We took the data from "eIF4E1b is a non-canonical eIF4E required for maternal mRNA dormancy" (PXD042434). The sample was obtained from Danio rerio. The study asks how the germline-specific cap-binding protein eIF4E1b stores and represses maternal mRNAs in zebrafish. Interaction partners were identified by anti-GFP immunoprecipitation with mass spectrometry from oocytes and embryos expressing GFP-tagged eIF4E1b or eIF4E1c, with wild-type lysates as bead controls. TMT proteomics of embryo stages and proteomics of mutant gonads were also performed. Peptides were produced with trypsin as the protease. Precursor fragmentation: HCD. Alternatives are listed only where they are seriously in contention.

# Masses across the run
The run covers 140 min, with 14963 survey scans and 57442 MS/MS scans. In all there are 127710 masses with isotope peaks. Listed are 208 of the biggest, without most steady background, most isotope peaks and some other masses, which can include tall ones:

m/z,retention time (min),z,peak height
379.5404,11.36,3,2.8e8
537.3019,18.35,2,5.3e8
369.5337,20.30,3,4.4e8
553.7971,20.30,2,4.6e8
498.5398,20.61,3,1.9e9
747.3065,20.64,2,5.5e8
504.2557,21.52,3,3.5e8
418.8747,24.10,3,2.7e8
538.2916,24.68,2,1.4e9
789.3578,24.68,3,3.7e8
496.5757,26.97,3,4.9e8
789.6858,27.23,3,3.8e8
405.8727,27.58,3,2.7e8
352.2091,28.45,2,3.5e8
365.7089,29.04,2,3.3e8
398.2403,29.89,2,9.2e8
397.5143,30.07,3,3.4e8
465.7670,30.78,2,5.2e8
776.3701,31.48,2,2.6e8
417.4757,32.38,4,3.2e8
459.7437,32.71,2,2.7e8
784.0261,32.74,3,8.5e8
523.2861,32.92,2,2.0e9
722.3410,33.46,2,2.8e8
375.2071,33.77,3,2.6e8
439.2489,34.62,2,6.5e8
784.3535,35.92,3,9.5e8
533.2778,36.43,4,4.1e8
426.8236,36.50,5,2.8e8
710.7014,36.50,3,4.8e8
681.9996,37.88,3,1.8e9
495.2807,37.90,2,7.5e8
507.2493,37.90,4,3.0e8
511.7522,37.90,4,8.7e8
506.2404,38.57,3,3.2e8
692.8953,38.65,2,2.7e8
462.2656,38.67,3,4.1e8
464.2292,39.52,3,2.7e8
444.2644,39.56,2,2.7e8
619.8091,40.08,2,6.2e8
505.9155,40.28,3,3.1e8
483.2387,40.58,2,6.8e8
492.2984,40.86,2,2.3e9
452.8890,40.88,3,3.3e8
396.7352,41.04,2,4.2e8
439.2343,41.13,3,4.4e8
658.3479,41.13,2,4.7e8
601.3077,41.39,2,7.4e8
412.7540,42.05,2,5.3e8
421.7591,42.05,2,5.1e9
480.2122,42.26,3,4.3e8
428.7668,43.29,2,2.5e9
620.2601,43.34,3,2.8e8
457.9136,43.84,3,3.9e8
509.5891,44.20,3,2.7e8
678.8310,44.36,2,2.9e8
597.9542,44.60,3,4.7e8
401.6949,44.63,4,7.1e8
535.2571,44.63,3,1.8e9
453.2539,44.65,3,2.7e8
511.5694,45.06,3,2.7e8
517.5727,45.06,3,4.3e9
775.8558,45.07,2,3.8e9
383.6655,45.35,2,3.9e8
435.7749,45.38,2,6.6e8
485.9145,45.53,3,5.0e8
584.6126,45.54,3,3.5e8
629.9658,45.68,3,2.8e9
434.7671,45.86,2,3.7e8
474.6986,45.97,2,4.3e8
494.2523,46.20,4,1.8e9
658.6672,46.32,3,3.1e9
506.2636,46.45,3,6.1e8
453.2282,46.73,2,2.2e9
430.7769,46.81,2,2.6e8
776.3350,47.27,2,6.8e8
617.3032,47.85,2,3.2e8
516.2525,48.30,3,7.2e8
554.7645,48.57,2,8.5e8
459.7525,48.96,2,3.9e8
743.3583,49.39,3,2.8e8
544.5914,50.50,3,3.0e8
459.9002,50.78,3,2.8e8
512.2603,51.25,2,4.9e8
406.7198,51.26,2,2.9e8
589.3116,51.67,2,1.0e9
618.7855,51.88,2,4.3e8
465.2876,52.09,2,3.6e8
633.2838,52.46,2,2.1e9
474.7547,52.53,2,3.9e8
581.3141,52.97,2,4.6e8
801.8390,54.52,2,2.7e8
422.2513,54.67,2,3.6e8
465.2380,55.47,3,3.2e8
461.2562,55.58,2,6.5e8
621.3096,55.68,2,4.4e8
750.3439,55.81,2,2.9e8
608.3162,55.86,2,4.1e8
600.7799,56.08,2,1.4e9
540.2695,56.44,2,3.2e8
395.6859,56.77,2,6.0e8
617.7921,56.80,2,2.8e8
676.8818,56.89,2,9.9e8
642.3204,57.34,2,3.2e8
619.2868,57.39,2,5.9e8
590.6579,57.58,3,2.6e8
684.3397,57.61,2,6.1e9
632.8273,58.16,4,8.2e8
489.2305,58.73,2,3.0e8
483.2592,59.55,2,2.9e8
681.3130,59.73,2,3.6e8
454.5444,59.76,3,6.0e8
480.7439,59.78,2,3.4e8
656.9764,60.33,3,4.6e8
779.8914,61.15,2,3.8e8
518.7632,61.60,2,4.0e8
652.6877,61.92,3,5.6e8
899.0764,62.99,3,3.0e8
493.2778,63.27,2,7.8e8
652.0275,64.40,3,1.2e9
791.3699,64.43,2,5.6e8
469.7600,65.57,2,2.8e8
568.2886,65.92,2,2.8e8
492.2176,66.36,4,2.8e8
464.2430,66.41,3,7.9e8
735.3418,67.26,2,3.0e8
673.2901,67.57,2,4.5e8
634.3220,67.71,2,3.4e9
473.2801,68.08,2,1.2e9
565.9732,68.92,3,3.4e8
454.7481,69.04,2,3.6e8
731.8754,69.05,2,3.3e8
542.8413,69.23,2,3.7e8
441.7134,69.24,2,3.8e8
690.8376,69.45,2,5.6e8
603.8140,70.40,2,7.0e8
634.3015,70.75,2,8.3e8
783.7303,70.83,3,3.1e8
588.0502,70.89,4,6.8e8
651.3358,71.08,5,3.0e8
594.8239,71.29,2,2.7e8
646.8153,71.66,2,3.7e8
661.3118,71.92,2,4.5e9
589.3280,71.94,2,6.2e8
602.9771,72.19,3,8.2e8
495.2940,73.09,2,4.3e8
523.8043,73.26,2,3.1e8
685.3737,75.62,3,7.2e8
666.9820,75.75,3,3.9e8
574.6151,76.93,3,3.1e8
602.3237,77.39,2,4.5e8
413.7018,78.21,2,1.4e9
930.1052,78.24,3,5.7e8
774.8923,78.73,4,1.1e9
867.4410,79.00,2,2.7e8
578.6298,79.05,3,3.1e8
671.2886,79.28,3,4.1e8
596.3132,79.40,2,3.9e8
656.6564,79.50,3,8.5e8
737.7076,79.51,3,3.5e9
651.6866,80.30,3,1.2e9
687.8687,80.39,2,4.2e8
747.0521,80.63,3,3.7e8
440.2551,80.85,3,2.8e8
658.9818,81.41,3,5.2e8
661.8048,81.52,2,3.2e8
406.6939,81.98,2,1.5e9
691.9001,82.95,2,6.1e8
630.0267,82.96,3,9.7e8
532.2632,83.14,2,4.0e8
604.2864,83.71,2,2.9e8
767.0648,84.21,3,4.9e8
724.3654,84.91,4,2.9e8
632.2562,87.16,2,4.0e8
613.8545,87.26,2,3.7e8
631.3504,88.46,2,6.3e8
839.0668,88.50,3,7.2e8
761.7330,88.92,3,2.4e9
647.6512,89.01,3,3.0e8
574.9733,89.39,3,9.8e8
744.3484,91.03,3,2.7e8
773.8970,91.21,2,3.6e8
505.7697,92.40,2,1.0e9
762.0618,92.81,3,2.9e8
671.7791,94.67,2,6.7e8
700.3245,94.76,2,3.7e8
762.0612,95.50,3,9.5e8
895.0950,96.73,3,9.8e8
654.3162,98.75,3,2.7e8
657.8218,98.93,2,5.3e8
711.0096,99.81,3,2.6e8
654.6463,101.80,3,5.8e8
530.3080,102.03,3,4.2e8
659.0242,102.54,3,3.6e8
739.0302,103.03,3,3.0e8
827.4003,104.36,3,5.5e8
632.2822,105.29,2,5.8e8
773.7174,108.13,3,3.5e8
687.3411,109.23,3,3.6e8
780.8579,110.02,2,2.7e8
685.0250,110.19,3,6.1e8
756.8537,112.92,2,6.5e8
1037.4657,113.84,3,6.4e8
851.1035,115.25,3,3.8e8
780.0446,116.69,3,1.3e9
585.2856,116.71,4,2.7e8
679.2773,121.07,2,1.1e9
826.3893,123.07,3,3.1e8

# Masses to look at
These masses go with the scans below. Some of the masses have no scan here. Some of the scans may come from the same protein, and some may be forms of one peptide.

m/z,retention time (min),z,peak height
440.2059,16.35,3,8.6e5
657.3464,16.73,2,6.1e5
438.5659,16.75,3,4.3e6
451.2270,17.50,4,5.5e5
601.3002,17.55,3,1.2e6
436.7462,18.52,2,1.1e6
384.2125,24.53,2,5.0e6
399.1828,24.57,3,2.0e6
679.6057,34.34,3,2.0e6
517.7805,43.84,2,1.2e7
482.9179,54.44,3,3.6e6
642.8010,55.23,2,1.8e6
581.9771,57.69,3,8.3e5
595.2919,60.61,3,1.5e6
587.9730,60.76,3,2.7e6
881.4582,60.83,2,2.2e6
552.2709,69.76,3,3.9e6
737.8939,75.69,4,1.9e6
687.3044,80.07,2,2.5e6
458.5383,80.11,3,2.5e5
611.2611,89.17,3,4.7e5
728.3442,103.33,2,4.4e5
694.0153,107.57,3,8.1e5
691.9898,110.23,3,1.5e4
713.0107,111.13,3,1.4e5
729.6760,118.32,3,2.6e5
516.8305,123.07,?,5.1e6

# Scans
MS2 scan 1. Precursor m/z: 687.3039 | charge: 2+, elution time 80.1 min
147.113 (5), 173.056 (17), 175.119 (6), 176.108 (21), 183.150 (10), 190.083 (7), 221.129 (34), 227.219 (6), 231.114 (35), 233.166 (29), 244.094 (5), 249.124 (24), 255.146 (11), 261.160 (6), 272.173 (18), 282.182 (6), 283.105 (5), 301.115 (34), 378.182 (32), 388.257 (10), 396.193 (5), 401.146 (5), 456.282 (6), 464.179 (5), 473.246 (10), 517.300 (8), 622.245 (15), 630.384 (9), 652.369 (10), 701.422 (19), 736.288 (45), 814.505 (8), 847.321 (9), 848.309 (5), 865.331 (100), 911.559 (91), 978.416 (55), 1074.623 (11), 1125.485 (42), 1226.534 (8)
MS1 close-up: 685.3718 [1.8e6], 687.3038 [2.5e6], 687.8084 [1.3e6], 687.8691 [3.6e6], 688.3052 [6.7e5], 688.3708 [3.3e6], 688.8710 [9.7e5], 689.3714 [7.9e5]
Interpretation: FTFIENC[+45.9877]SNPR [90%]
Peak assignments: 175.119 (y1); 221.129 (a2); 231.114 (b2-H2O); 233.166 (int(FI-CO)); 244.094 (int(EN)); 249.124 (b2); 255.146 (y2-NH3); 261.160 (int(FI)); 272.173 (y2); 378.182 (b3-H2O); 396.193 (b3); 473.246 (y4); 622.245 (y5); 736.288 (y6); 847.321 (y7-H2O); 848.309 (y7-NH3); 865.331 (y7); 978.416 (y8); 1125.485 (y9); 1226.534 (y10)

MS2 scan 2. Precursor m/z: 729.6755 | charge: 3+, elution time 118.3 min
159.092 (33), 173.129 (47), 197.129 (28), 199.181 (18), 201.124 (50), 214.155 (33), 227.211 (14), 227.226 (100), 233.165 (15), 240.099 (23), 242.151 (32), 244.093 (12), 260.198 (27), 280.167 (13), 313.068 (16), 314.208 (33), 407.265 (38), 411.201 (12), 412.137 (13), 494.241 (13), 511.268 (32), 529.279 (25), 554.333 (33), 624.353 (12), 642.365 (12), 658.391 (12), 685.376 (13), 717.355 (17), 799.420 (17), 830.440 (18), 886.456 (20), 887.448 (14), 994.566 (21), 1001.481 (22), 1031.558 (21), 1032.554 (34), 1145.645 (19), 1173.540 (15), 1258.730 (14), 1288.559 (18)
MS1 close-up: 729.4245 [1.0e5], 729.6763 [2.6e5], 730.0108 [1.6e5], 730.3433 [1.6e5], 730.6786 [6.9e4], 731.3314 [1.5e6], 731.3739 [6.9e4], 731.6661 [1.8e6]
Interpretation: QIWTLEQDGDDSNMFFLK [99%]
Peak assignments: 159.092 (imm(W)); 214.155 (a2); 242.151 (b2); 244.093 (int(QD)); 260.198 (y2); 407.265 (y3); 411.201 (b3-NH3); 511.268 (b4-H2O); 529.279 (b4); 554.333 (y4); 624.353 (b5-H2O); 642.365 (b5); 685.376 (y5); 799.420 (y6); 886.456 (y7); 1001.481 (y8); 1173.540 (y10); 1288.559 (y11)

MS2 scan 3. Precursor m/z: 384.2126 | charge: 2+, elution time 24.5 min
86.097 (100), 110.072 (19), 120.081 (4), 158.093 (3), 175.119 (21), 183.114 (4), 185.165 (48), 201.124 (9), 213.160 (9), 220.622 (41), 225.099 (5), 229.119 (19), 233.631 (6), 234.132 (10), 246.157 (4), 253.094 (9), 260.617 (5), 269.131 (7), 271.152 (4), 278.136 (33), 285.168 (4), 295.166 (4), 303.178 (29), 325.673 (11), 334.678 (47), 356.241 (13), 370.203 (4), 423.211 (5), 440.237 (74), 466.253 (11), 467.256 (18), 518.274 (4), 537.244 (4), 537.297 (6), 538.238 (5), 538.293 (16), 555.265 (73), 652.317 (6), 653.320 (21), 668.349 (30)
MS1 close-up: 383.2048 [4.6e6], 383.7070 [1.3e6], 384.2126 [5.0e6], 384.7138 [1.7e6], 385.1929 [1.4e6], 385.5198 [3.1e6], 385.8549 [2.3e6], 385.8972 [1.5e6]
Interpretation: VLDHGAR [99%]
Peak assignments: 86.097 (imm(L/I)); 110.072 (imm(H)); 158.093 (y1-NH3); 175.119 (y1); 185.165 (a2); 201.124 (int(LD-CO)); 213.160 (b2); 220.622 (y4²⁺); 225.099 (int(DH-CO)); 229.119 (int(LD)); 246.157 (y2); 253.094 (int(DH)); 269.131 (y5-H2O²⁺); 278.136 (y5²⁺); 285.168 (y3-H2O); 303.178 (y3); 325.673 (y6-H2O²⁺); 334.678 (y6²⁺); 423.211 (y4-NH3); 440.237 (y4); 538.238 (y5-NH3); 555.265 (y5); 668.349 (y6)

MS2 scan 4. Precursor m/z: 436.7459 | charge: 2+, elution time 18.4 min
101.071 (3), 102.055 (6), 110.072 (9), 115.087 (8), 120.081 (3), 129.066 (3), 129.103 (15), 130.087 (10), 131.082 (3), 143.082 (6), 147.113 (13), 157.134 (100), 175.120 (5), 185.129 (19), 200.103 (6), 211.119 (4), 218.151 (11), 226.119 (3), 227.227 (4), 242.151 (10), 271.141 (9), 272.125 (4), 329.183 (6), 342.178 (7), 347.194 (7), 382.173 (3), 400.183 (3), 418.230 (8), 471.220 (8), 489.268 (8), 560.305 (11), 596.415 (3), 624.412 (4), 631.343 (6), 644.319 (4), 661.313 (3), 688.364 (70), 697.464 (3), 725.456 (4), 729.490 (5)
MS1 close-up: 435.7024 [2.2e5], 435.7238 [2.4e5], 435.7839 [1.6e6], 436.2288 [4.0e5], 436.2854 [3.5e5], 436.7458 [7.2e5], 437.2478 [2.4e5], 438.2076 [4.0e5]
Interpretation: AIGAAAAEAK [99%]
Peak assignments: 101.071 (int(GA-CO)); 102.055 (imm(E)); 115.087 (int(AA-CO)); 129.066 (int(GA)); 129.103 (y1-H2O); 130.087 (y1-NH3); 143.082 (int(AA)); 147.113 (y1); 157.134 (a2); 185.129 (b2); 200.103 (int(GAA)); 218.151 (y2); 242.151 (b3); 271.141 (int(GAAA)); 272.125 (int(AAE)); 329.183 (y3-H2O); 347.194 (y3); 418.230 (y4); 489.268 (y5); 560.305 (y6); 631.343 (y7); 688.364 (y8)

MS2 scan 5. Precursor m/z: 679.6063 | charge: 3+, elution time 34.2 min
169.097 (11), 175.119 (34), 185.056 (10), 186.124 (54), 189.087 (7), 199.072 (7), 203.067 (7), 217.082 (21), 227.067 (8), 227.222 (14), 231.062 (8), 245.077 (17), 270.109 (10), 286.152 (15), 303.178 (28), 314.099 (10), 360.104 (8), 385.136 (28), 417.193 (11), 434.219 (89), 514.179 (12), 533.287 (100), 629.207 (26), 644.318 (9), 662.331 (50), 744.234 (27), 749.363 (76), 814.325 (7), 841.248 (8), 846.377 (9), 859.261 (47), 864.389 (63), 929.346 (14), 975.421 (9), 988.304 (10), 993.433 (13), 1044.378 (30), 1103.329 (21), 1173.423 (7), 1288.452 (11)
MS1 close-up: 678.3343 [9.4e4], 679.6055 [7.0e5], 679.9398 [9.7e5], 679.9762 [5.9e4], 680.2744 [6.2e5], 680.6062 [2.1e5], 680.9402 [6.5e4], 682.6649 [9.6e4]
Interpretation: GKPGDDEDDDEDSEVMQR [99%]
Peak assignments: 169.097 (b2-NH3); 175.119 (y1); 185.056 (int(DS-H2O)); 186.124 (b2); 189.087 (int(SE-CO)); 199.072 (int(SE-H2O)); 203.067 (int(DS)); 217.082 (int(SE)); 227.067 (int(DE-H2O)); 231.062 (int(DD)); 245.077 (int(DE)); 270.109 (int(PGD)); 286.152 (y2-NH3); 303.178 (y2); 360.104 (int(DDE)); 385.136 (int(PGDD)); 417.193 (y3-NH3); 434.219 (y3); 514.179 (b10-NH3²⁺); 533.287 (y4); 629.207 (int(PGDDED)); 644.318 (y5-H2O); 662.331 (y5); 749.363 (y6); 814.325 (b8); 846.377 (y7-H2O); 864.389 (y7); 929.346 (b9); 975.421 (y8-H2O); 993.433 (y8); 1044.378 (b10); 1173.423 (b11); 1288.452 (b12)

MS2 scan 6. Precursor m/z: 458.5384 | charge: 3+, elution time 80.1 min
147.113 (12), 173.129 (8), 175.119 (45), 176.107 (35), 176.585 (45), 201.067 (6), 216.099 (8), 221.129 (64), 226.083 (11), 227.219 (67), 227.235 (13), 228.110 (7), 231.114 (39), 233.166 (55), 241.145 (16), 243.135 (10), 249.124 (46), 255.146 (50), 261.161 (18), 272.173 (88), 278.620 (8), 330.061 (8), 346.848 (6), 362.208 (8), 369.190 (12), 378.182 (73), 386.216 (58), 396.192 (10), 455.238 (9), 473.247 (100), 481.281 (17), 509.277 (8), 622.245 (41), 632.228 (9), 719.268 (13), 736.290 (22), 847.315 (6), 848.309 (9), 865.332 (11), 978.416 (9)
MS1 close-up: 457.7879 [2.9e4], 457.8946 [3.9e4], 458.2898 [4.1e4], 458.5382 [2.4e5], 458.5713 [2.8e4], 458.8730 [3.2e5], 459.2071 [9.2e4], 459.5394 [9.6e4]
Same neutral mass as scan 1, at another charge and at about the same time. The peaks in common include scan 1's b3, y1, y2, y4, y5, y6, y7 and y8.
Interpretation: FTFIENC[+45.9877]SNPR [90%]
Peak assignments: 175.119 (y1); 221.129 (a2); 231.114 (b2-H2O); 233.166 (int(FI-CO)); 243.135 (int(IE)); 249.124 (b2); 255.146 (y2-NH3); 261.161 (int(FI)); 272.173 (y2); 362.208 (int(TFI)); 369.190 (y3-NH3); 378.182 (b3-H2O); 386.216 (y3); 396.192 (b3); 455.238 (y4-H2O); 473.247 (y4); 481.281 (a4); 509.277 (b4); 622.245 (y5); 719.268 (y6-NH3); 736.290 (y6); 847.315 (y7-H2O); 848.309 (y7-NH3); 865.332 (y7); 978.416 (y8)

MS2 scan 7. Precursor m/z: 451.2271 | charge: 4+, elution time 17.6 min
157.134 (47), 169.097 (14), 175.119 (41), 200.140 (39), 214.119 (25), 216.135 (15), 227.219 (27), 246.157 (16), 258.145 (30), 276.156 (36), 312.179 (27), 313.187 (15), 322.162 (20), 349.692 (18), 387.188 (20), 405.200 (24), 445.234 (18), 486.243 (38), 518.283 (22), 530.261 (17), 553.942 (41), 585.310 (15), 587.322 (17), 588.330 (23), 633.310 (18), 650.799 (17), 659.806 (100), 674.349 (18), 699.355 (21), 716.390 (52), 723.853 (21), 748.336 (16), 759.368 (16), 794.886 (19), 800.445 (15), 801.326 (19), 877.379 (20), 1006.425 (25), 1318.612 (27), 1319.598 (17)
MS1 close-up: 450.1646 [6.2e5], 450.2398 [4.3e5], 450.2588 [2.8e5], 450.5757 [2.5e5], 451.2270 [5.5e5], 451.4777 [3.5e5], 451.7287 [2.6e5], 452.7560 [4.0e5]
Interpretation: AAAAAKPSKEEDDIEEK [99%]
Peak assignments: 200.140 (int(AK)); 214.119 (b3); 216.135 (int(SK)); 258.145 (y2-H2O); 276.156 (y2); 313.187 (int(KPS)); 387.188 (y3-H2O); 405.200 (y3); 518.283 (y4); 530.261 (y14³⁺); 553.942 (y15³⁺); 633.310 (y5); 650.799 (y11-H2O²⁺); 659.806 (y11²⁺); 699.355 (b14²⁺); 723.853 (y12²⁺); 748.336 (y6); 759.368 (y13²⁺); 794.886 (y14²⁺); 877.379 (y7); 1006.425 (y8); 1318.612 (y11)

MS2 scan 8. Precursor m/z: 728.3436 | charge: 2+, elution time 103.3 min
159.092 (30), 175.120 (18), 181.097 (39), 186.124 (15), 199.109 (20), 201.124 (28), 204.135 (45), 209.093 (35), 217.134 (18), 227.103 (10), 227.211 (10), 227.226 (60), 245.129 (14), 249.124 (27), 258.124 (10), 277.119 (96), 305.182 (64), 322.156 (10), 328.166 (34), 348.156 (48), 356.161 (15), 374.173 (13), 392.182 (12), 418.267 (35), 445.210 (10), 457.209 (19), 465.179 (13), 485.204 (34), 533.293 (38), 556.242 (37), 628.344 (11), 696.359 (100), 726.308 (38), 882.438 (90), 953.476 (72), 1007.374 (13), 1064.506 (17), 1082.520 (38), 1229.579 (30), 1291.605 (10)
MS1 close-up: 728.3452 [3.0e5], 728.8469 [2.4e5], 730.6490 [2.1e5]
Interpretation: EPFEAWYDLTGK [99%]
Peak assignments: 159.092 (imm(W)); 186.124 (y2-H2O); 199.109 (a2); 204.135 (y2); 209.093 (b2-H2O); 217.134 (int(PF-CO)); 227.103 (b2); 245.129 (int(PF)); 249.124 (int(FE-CO)); 258.124 (int(AW)); 277.119 (int(FE)); 305.182 (y3); 348.156 (int(FEA)); 356.161 (b3-H2O); 374.173 (b3); 392.182 (int(YDL)); 418.267 (y4); 445.210 (int(PFEA)); 465.179 (int(WYD)); 485.204 (b4-H2O); 533.293 (y5); 556.242 (b5-H2O); 696.359 (y6); 882.438 (y7); 953.476 (y8); 1064.506 (y9-H2O); 1082.520 (y9); 1229.579 (y10)

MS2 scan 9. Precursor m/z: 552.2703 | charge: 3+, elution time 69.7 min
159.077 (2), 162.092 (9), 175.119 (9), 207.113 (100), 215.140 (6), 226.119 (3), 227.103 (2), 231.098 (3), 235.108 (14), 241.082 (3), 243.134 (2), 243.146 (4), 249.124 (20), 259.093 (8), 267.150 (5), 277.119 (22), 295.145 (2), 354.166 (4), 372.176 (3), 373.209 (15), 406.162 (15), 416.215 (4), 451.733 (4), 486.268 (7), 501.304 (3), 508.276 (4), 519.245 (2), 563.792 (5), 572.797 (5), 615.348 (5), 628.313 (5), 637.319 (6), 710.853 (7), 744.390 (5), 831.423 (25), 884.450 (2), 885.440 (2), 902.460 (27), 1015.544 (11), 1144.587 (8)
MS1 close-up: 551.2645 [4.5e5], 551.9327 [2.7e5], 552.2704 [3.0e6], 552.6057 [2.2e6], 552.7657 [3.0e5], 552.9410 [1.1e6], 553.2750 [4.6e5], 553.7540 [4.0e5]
Interpretation: SFFEELASENKPEK [99%]
Peak assignments: 159.077 (int(AS)); 207.113 (a2); 215.140 (int(EL-CO)); 227.103 (int(PE)); 231.098 (int(EE-CO)); 235.108 (b2); 241.082 (int(EE-H2O)); 243.134 (int(EL)); 243.146 (int(NK)); 249.124 (int(FE-CO)); 259.093 (int(EE)); 267.150 (int(FF-CO)); 277.119 (int(FE)); 295.145 (int(FF)); 354.166 (int(EEL-H2O)); 372.176 (int(EEL)); 373.209 (y3); 406.162 (int(FEE)); 416.215 (y7²⁺); 451.733 (y8²⁺); 501.304 (y4); 508.276 (y9²⁺); 519.245 (int(FEEL)); 563.792 (y10-H2O²⁺); 572.797 (y10²⁺); 615.348 (y5); 628.313 (y11-H2O²⁺); 637.319 (y11²⁺); 710.853 (y12²⁺); 744.390 (y6); 831.423 (y7); 884.450 (y8-H2O); 885.440 (y8-NH3); 902.460 (y8); 1015.544 (y9); 1144.587 (y10)

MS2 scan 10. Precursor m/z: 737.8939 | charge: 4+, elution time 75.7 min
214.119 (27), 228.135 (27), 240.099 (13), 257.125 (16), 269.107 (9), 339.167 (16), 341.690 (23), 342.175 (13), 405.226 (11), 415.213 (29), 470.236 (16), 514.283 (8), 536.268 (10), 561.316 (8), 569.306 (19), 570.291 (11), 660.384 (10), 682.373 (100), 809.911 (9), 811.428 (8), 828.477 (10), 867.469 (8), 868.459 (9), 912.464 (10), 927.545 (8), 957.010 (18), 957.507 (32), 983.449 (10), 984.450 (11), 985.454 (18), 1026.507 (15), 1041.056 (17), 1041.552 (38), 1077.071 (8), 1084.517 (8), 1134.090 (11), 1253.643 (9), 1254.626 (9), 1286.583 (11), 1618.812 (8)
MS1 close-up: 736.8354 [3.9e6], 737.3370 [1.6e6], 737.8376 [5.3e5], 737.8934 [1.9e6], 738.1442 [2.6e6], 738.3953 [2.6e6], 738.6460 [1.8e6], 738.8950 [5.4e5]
Interpretation: unknown

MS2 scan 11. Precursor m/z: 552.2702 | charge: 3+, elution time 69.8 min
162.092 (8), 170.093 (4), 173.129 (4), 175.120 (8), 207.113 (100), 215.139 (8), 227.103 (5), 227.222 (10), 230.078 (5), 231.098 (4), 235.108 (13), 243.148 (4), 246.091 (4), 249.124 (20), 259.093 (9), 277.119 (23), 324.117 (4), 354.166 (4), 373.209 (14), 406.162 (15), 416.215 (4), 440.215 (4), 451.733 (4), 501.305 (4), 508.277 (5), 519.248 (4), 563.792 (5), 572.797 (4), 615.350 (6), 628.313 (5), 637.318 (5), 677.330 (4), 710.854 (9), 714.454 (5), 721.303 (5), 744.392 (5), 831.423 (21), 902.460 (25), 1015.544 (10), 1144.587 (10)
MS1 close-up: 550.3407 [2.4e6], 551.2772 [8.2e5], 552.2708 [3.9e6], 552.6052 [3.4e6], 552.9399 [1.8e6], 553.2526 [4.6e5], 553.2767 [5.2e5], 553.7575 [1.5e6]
Same precursor as scan 9 and at about the same time. Recurring here: that scan's y8, y8²⁺, y9, y9²⁺, y10, y10²⁺, y11²⁺ and y12²⁺.
Interpretation: SFFEELASENKPEK [99%]
Peak assignments: 207.113 (a2); 227.103 (int(PE)); 231.098 (int(EE-CO)); 235.108 (b2); 243.148 (int(NK)); 249.124 (int(FE-CO)); 259.093 (int(EE)); 277.119 (int(FE)); 373.209 (y3); 406.162 (int(FEE)); 416.215 (y7²⁺); 451.733 (y8²⁺); 501.305 (y4); 508.277 (y9²⁺); 519.248 (int(FEEL)); 563.792 (y10-H2O²⁺); 572.797 (y10²⁺); 615.350 (y5); 628.313 (y11-H2O²⁺); 637.318 (y11²⁺); 710.854 (y12²⁺); 744.392 (y6); 831.423 (y7); 902.460 (y8); 1015.544 (y9); 1144.587 (y10)

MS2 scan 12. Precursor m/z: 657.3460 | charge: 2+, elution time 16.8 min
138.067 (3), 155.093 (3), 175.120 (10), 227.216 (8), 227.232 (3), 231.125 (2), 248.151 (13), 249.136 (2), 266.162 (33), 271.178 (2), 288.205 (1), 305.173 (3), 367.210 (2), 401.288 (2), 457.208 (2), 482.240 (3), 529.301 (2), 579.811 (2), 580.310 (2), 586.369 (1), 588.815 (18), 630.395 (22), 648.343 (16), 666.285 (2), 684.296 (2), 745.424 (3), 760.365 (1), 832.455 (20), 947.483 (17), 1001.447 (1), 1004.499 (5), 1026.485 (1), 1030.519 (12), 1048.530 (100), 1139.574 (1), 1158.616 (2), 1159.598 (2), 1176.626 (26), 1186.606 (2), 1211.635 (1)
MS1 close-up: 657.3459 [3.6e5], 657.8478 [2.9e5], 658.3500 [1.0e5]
Interpretation: HKTDSDTQLIR [99%]
Peak assignments: 175.120 (y1); 248.151 (b2-H2O); 249.136 (b2-NH3); 266.162 (b2); 271.178 (y2-NH3); 288.205 (y2); 367.210 (b3); 401.288 (y3); 457.208 (b8²⁺); 482.240 (b4); 579.811 (y10-H2O²⁺); 580.310 (y10-H2O²⁺ M+1); 588.815 (y10²⁺); 630.395 (y5); 648.343 (precursor-H2O²⁺); 666.285 (b6-H2O); 684.296 (b6); 745.424 (y6); 832.455 (y7); 947.483 (y8); 1026.485 (b9); 1030.519 (y9-H2O); 1048.530 (y9); 1139.574 (b10); 1158.616 (y10-H2O); 1159.598 (y10-NH3); 1176.626 (y10)

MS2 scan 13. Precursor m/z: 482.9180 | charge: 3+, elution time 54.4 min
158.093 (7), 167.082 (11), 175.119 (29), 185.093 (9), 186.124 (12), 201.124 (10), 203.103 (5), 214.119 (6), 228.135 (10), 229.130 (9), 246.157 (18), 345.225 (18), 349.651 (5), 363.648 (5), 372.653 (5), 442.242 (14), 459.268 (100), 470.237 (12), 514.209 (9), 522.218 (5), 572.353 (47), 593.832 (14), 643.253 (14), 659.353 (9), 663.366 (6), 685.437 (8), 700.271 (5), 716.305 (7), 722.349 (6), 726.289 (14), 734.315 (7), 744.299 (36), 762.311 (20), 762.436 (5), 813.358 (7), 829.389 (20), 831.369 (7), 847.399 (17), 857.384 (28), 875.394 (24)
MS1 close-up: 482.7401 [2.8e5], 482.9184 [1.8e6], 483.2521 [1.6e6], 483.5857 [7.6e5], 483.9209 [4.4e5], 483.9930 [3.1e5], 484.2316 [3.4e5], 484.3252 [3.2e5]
Interpretation: EMDRETLINVAR [99%]
Peak assignments: 158.093 (y1-NH3); 175.119 (y1); 186.124 (int(NV-CO)); 214.119 (int(NV)); 228.135 (int(IN)); 229.130 (y2-NH3); 246.157 (y2); 345.225 (y3); 372.653 (b6-H2O²⁺); 442.242 (y4-NH3); 459.268 (y4); 514.209 (b4-H2O); 572.353 (y5); 593.832 (y10²⁺); 643.253 (b5-H2O); 659.353 (y11²⁺); 685.437 (y6); 734.315 (a6); 744.299 (b6-H2O); 762.311 (b6); 847.399 (a7); 857.384 (b7-H2O); 875.394 (b7)

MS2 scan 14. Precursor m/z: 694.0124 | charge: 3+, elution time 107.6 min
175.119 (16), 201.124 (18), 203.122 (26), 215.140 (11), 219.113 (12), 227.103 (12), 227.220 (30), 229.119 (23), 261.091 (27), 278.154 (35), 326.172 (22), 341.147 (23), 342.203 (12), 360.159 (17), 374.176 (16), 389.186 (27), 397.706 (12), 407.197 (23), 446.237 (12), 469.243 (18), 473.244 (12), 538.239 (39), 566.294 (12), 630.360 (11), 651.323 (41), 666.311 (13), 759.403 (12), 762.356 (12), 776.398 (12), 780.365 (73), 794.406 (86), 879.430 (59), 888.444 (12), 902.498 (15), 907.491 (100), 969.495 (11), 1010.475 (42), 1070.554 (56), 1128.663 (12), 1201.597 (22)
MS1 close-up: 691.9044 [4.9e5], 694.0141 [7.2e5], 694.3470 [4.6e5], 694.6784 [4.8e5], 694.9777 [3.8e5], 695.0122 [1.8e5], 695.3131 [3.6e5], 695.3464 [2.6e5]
Interpretation: KPNEPIDLYMVEIMEMK [99%]
Peak assignments: 201.124 (int(ID-CO)); 227.103 (int(EP)); 229.119 (int(ID)); 261.091 (int(ME)); 278.154 (y2); 326.172 (int(PID)); 341.147 (int(PNE)); 342.203 (int(IDL)); 360.159 (int(MVE)); 374.176 (int(EIM)); 389.186 (y3-H2O); 397.706 (b7²⁺); 407.197 (y3); 469.243 (b4); 473.244 (int(MVEI)); 538.239 (y4); 566.294 (b5); 651.323 (y5); 666.311 (int(PNEPID)); 762.356 (y6-H2O); 776.398 (b7-H2O); 780.365 (y6); 794.406 (b7); 879.430 (y7); 907.491 (b8); 1010.475 (y8); 1070.554 (b9); 1201.597 (b10)
Looks chimeric with: SM[Oxidation]EAEMIQMQEELAAAER (3+), giving 175.119 (y1); 446.237 (y4); 630.360 (y6); 759.403 (y7); 888.444 (y8)

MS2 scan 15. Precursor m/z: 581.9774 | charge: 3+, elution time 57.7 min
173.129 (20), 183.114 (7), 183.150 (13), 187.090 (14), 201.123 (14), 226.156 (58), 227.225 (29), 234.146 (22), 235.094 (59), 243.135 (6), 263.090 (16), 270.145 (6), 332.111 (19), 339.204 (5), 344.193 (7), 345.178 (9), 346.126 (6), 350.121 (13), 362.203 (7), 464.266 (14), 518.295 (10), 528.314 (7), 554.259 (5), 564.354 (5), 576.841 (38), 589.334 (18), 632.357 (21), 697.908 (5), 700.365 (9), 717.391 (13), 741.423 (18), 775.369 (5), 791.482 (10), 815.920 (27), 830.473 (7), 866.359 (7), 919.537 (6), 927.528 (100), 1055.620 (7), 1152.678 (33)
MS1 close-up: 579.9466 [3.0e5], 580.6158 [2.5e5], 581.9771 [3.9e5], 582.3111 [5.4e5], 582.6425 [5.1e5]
Interpretation: IC[+45.9877]SLEPKPIQAGVQSK [90%]
Peak assignments: 173.129 (int(SL-CO)); 183.114 (int(SL-H2O)); 201.123 (int(SL)); 226.156 (int(PK)); 234.146 (y2); 235.094 (a2); 243.135 (int(LE)); 263.090 (b2); 332.111 (b3-H2O); 339.204 (int(PIQ)); 344.193 (y3-H2O); 345.178 (y3-NH3); 350.121 (b3); 362.203 (y3); 464.266 (y9²⁺); 518.295 (y5); 528.314 (y10²⁺); 564.354 (int(PKPIQ)); 576.841 (y11²⁺); 589.334 (y6); 632.357 (y12-H2O²⁺); 697.908 (y13²⁺); 700.365 (y7-NH3); 717.391 (y7); 741.423 (y14²⁺); 815.920 (y15²⁺); 830.473 (y8); 927.528 (y9); 1055.620 (y10); 1152.678 (y11)

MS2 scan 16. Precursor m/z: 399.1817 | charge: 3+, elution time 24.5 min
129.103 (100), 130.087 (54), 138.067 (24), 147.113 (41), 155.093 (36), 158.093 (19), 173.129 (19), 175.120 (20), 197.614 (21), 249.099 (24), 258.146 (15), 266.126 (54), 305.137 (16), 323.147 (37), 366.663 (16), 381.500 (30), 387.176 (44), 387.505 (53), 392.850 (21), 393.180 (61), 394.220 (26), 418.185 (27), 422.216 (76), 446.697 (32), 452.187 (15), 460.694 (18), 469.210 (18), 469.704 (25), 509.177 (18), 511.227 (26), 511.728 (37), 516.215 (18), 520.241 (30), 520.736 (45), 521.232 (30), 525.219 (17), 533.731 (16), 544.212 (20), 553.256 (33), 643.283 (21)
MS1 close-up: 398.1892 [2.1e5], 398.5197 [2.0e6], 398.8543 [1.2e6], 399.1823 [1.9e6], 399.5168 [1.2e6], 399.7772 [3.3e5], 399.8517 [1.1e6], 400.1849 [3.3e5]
Interpretation: unidentified

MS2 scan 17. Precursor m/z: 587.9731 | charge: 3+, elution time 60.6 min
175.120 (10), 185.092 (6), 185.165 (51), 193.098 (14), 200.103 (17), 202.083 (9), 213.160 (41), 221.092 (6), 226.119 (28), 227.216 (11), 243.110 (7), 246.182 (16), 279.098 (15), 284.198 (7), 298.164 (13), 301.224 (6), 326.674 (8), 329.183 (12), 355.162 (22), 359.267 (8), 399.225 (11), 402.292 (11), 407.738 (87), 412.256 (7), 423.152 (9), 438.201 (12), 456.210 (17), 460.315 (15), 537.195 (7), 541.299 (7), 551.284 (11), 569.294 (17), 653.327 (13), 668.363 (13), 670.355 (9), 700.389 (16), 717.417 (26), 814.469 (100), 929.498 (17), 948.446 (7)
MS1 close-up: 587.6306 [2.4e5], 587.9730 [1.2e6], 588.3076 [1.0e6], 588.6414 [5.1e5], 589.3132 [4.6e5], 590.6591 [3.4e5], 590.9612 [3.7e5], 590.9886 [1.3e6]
Interpretation: VLAQNSGYDPQETLVK [99%]
Peak assignments: 185.165 (a2); 193.098 (int(GY-CO)); 200.103 (int(AQ)); 202.083 (int(NS)); 213.160 (b2); 221.092 (int(GY)); 226.119 (int(PQ)); 243.110 (int(QN)); 246.182 (y2); 279.098 (int(YD)); 284.198 (b3); 355.162 (int(PQE)); 359.267 (y3); 399.225 (y7-NH3²⁺); 407.738 (y7²⁺); 412.256 (b4); 423.152 (int(SGYD)); 456.210 (int(PQET)); 460.315 (y4); 569.294 (int(PQETL)); 653.327 (b7-NH3); 668.363 (int(PQETLV)); 670.355 (b7); 700.389 (y6-NH3); 717.417 (y6); 814.469 (y7); 929.498 (y8); 948.446 (b9)

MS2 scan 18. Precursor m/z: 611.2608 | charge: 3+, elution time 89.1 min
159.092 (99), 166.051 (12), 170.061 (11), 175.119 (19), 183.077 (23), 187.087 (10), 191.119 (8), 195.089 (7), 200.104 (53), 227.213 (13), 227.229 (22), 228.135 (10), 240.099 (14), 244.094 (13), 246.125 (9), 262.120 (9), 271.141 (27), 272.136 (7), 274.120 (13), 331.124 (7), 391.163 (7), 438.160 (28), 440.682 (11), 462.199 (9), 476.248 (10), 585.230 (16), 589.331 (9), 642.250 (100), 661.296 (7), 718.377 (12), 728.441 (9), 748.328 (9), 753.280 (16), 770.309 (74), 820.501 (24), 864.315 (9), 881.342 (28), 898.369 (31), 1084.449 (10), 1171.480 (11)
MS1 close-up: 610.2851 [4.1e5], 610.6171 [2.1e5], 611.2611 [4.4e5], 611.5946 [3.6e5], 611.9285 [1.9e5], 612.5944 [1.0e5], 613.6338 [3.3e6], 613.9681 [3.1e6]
Interpretation: AQAFNESWQQGFC[+45.9877]NR [90%]
Peak assignments: 159.092 (imm(W)); 175.119 (y1); 183.077 (b2-NH3); 200.104 (b2); 244.094 (int(NE)); 246.125 (int(SW-CO)); 262.120 (int(FN)); 271.141 (b3); 272.136 (y2-NH3); 274.120 (int(SW)); 331.124 (int(NES)); 391.163 (int(FNE)); 438.160 (y3); 462.199 (int(AFNE)); 585.230 (y4); 642.250 (y5); 661.296 (b6); 748.328 (b7); 753.280 (y6-NH3); 770.309 (y6); 881.342 (y7-NH3); 898.369 (y7); 1084.449 (y8); 1171.480 (y9)

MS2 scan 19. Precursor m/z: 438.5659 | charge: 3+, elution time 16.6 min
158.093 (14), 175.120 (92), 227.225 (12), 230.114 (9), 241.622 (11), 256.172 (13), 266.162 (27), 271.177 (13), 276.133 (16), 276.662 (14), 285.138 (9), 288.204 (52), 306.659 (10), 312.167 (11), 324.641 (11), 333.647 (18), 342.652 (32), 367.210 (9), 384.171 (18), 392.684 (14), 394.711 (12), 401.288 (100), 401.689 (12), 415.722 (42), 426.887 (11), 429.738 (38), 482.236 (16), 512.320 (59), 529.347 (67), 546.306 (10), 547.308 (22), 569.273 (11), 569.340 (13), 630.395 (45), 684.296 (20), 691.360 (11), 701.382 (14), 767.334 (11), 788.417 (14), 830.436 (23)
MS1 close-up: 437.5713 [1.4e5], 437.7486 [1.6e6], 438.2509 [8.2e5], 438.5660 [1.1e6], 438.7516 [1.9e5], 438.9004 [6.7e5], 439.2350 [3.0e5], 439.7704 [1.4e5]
The same neutral mass as scan 12, at another charge and at about the same time. The peaks in common include scan 12's b2, b3, b4, b6, y1, y2, y3 and y5.
Interpretation: HKTDSDTQLIR [99%]
Peak assignments: 158.093 (y1-NH3); 175.120 (y1); 230.114 (int(TQ)); 241.622 (b4²⁺); 266.162 (b2); 271.177 (y2-NH3); 276.133 (b5-H2O²⁺); 285.138 (b5²⁺); 288.204 (y2); 333.647 (b6-H2O²⁺); 342.652 (b6²⁺); 367.210 (b3); 384.171 (b7-H2O²⁺); 401.288 (y3); 482.236 (b4); 512.320 (y4-NH3); 529.347 (y4); 569.273 (b5); 630.395 (y5); 684.296 (b6); 767.334 (b7-H2O)

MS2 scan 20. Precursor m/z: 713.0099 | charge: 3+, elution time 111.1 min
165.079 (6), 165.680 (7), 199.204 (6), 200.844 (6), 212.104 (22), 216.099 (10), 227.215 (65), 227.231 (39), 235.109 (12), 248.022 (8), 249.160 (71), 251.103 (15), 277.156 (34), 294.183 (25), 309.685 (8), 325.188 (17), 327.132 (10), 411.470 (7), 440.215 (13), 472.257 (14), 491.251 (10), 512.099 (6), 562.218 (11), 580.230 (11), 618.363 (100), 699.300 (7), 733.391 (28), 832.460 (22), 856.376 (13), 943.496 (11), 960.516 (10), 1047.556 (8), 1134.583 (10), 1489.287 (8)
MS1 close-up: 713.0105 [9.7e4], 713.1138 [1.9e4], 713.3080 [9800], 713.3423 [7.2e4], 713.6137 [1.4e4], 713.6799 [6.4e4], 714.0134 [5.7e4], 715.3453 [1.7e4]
Interpretation: YIVDYSDFSSQVDPNIFK [99%]
Peak assignments: 212.104 (int(PN)); 216.099 (int(SQ)); 235.109 (int(FS)); 249.160 (a2); 251.103 (int(YS)); 277.156 (b2); 294.183 (y2); 309.685 (y5²⁺); 325.188 (int(PNI)); 327.132 (int(DPN)); 440.215 (int(QVDP)); 472.257 (int(PNIF)); 491.251 (b4); 618.363 (y5); 733.391 (y6); 832.460 (y7); 856.376 (b7); 943.496 (y8-NH3); 960.516 (y8); 1047.556 (y9); 1134.583 (y10)

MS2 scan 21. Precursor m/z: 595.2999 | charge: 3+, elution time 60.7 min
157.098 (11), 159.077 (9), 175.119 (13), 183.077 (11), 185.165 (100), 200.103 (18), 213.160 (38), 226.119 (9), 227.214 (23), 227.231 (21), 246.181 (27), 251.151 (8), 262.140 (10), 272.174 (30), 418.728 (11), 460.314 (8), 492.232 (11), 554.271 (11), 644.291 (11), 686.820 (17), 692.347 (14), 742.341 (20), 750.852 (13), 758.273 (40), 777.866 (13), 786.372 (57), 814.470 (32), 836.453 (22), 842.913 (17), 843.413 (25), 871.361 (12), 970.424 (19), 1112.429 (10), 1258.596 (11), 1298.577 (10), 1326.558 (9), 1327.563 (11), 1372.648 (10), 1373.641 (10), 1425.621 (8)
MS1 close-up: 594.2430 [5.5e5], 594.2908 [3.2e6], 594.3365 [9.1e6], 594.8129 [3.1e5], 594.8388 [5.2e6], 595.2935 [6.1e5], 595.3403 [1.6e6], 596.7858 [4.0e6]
Relative to scan 17, this peptide measures about 21.98 Da heavier. The peaks in common include scan 17's b2, y2, y4 and y7. Moved by the same mass: that scan's b9 to 970.424.
Interpretation: VLAQNSGYDPQETLVK, carrying a sodium ion in place of a proton (+21.982 Da) at an undetermined site [90%]
Peak assignments: 185.165 (a2); 200.103 (int(AQ)); 213.160 (b2); 226.119 (int(PQ)); 246.181 (y2); 460.314 (y4); 686.820 (y12²⁺); 742.341 (y13-NH3²⁺); 750.852 (y13²⁺); 786.372 (y14²⁺); 814.470 (y7); 842.913 (y15²⁺); 843.413 (y15²⁺ M+1); 970.424 (b9); 1258.596 (y11); 1372.648 (y12); 1373.641 (y12 M+1); 1425.621 (b13)

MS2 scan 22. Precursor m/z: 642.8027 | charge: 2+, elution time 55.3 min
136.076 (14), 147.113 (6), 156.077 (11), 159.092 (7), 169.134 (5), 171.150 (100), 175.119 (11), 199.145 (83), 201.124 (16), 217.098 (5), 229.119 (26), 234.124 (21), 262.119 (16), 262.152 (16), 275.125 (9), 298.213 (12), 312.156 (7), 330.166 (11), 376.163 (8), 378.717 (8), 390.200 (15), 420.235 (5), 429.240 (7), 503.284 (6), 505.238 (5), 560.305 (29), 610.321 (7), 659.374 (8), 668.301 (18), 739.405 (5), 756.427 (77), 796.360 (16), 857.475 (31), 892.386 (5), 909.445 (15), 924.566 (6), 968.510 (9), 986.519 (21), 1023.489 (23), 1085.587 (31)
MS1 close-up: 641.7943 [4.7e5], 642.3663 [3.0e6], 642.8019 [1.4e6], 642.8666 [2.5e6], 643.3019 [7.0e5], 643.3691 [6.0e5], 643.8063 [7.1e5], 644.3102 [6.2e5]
Interpretation: NFNLQYQDSR [99%]
Peak assignments: 136.076 (imm(Y)); 175.119 (y1); 234.124 (a2); 262.119 (b2); 262.152 (y2); 376.163 (b3); 505.238 (y4); 668.301 (y5); 796.360 (y6); 909.445 (y7); 1023.489 (y8)

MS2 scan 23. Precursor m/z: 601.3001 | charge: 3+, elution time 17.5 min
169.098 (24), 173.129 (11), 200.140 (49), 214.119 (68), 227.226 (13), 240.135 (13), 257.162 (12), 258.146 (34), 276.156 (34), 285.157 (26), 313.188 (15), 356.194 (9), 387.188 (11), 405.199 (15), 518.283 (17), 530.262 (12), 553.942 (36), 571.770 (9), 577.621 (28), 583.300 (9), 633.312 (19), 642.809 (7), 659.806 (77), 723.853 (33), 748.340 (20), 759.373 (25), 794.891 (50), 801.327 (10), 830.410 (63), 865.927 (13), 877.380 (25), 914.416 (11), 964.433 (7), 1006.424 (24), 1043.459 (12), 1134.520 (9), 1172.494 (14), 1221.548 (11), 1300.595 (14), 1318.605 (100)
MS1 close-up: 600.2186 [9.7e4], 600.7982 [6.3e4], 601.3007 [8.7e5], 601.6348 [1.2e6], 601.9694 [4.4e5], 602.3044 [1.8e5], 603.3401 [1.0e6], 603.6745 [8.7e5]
The same neutral mass as scan 7, in a different charge state and at about the same time. Recurring here: scan 7's y8, y11, y11²⁺, y12²⁺, y13²⁺, y14²⁺, y14³⁺ and y15³⁺.
Interpretation: AAAAAKPSKEEDDIEEK [99%]
Peak assignments: 200.140 (int(AK)); 214.119 (b3); 257.162 (a4); 258.146 (y2-H2O); 276.156 (y2); 285.157 (b4); 313.188 (int(KPS)); 356.194 (b5); 387.188 (y3-H2O); 405.199 (y3); 518.283 (y4); 530.262 (y14³⁺); 553.942 (y15³⁺); 577.621 (y16³⁺); 633.312 (y5); 642.809 (b13²⁺); 659.806 (y11²⁺); 723.853 (y12²⁺); 748.340 (y6); 759.373 (y13²⁺); 794.891 (y14²⁺); 830.410 (y15²⁺); 865.927 (y16²⁺); 877.380 (y7); 1006.424 (y8); 1134.520 (y9); 1221.548 (y10); 1300.595 (y11-H2O); 1318.605 (y11)

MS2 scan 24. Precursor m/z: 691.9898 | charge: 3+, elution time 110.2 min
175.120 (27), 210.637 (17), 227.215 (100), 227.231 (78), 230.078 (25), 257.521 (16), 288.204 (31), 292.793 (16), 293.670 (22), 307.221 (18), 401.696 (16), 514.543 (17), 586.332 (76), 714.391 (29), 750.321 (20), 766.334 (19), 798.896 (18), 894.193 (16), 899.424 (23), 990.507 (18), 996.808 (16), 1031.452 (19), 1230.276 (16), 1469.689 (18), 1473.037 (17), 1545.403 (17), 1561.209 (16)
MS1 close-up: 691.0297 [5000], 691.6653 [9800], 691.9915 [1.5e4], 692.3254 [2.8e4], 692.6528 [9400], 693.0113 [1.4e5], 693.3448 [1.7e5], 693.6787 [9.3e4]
Interpretation: unidentified

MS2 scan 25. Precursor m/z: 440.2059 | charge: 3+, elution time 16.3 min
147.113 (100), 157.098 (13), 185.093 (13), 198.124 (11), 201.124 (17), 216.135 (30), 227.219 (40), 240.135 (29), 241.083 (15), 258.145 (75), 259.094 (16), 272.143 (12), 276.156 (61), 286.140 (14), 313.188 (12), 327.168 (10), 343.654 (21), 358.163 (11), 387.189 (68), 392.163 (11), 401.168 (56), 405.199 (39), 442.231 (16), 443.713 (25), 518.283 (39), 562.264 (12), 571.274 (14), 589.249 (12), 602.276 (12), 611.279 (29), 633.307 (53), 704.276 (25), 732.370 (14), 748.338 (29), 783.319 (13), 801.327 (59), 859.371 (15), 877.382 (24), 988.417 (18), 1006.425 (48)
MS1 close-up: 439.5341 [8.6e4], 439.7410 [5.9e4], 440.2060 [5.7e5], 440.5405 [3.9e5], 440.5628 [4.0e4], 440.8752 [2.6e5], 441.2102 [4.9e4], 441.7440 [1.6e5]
Relative to scan 23, the neutral mass is about 483.28 Da lighter. Recurring here: that scan's y2, y3, y4, y5, y6, y7 and y8. Shifted by that mass, divided by the ion's charge: that scan's b13²⁺ to 401.168 (b7²⁺ here).
Interpretation: PSKEEDDIEEK [99%]
Peak assignments: 147.113 (y1); 157.098 (b3²⁺); 185.093 (b2); 198.124 (int(SK-H2O)); 216.135 (int(SK)); 241.083 (int(EE-H2O)); 258.145 (y2-H2O); 259.094 (int(EE)); 276.156 (y2); 286.140 (b5²⁺); 313.188 (b3); 343.654 (b6²⁺); 358.163 (int(DIE)); 387.189 (y3-H2O); 392.163 (b7-H2O²⁺); 401.168 (b7²⁺); 405.199 (y3); 442.231 (b4); 518.283 (y4); 571.274 (b5); 602.276 (y10-H2O²⁺); 611.279 (y10²⁺); 633.307 (y5); 748.338 (y6); 783.319 (b7-H2O); 801.327 (b7); 859.371 (y7-H2O); 877.382 (y7); 988.417 (y8-H2O); 1006.425 (y8)

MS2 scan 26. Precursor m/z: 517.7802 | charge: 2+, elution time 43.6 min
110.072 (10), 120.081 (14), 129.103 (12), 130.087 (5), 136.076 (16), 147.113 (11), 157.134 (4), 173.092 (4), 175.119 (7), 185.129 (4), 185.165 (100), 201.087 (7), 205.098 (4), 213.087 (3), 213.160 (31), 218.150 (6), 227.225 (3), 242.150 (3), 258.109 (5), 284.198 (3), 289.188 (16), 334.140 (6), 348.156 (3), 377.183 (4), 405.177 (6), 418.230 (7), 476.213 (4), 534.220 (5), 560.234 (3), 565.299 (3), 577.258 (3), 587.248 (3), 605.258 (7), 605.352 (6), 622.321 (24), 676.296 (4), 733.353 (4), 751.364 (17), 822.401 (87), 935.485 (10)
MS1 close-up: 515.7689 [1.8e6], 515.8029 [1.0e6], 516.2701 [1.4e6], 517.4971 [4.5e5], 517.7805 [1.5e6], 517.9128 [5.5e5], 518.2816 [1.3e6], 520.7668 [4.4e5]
Interpretation: VIAEGFEAAK [99%]
Peak assignments: 120.081 (imm(F)); 129.103 (y1-H2O); 130.087 (y1-NH3); 147.113 (y1); 157.134 (int(IA-CO)); 173.092 (int(AE-CO)); 185.129 (int(IA)); 185.165 (a2); 201.087 (int(AE)); 205.098 (int(GF)); 213.160 (b2); 218.150 (y2); 258.109 (int(AEG)); 284.198 (b3); 289.188 (y3); 334.140 (int(EGF)); 348.156 (int(FEA)); 405.177 (int(AEGF)); 418.230 (y4); 565.299 (y5); 622.321 (y6); 733.353 (y7-H2O); 751.364 (y7); 822.401 (y8); 935.485 (y9)

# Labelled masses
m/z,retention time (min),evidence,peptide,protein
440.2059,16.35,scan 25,PSKEEDDIEEK,abcf1
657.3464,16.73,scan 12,HKTDSDTQLIR,cct6a
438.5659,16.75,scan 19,HKTDSDTQLIR,cct6a
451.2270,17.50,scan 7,AAAAAKPSKEEDDIEEK,abcf1
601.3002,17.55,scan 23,AAAAAKPSKEEDDIEEK,abcf1
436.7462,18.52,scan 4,AIGAAAAEAK,abcf1
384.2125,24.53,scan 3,VLDHGAR,cct6a
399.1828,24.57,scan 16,unassigned,-
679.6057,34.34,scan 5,GKPGDDEDDDEDSEVMQR,abcf1
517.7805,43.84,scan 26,VIAEGFEAAK,cct6a
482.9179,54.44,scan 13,EMDRETLINVAR,cct6a
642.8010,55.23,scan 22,NFNLQYQDSR,abcf1
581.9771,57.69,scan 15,IC[+45.9877]SLEPKPIQAGVQSK,hnrnpua
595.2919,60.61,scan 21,VLAQNSGYDPQETLVK with a sodium ion in place of a proton (+21.982 Da) (unlocalised),cct6a
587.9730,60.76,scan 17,VLAQNSGYDPQETLVK,cct6a
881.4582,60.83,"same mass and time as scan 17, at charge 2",VLAQNSGYDPQETLVK,cct6a
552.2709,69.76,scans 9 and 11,SFFEELASENKPEK,abcf1
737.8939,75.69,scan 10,unassigned,-
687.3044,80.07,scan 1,FTFIENC[+45.9877]SNPR,cct6a
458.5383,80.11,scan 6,FTFIENC[+45.9877]SNPR,cct6a
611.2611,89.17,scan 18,AQAFNESWQQGFC[+45.9877]NR,hnrnpua
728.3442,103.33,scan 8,EPFEAWYDLTGK,wu:fi12h07
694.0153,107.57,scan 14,KPNEPIDLYMVEIMEMK,cct6a
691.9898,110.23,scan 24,unassigned,-
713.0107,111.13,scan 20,YIVDYSDFSSQVDPNIFK,wu:fi12h07
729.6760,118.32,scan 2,QIWTLEQDGDDSNMFFLK,fscn1a
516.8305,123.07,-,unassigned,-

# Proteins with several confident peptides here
- Scans 1, 3, 6, 12, 13, 14, 17, 19, 21 and 26: 7 peptides of Chaperonin-containing TCP1, subunit 6A (zeta 1) (cct6a, Q7ZYX4). These scans cover residues 118-127, 142-153, 181-208, 211-217, 360-370 and 450-465 of its 531 residues.
- Scans 4, 5, 7, 9, 11, 22, 23 and 25: 6 peptides of ATP-binding cassette sub-family F member 1 (abcf1, Q6NV15). These scans cover residues 36-49, 72-89, 204-220, 453-462 and 746-755 of its 877 residues.
- Scans 8 and 20: 2 peptides of Uncharacterized protein LOC550326 precursor (wu:fi12h07, F1R9W6). These scans cover residues 46-57 and 186-203 of its 546 residues.
- Scans 15 and 18: 2 peptides of Heterogeneous nuclear ribonucleoprotein U isoform X1 (hnrnpua, E7F3J2). These scans cover residues 584-599 and 734-748 of its 760 residues.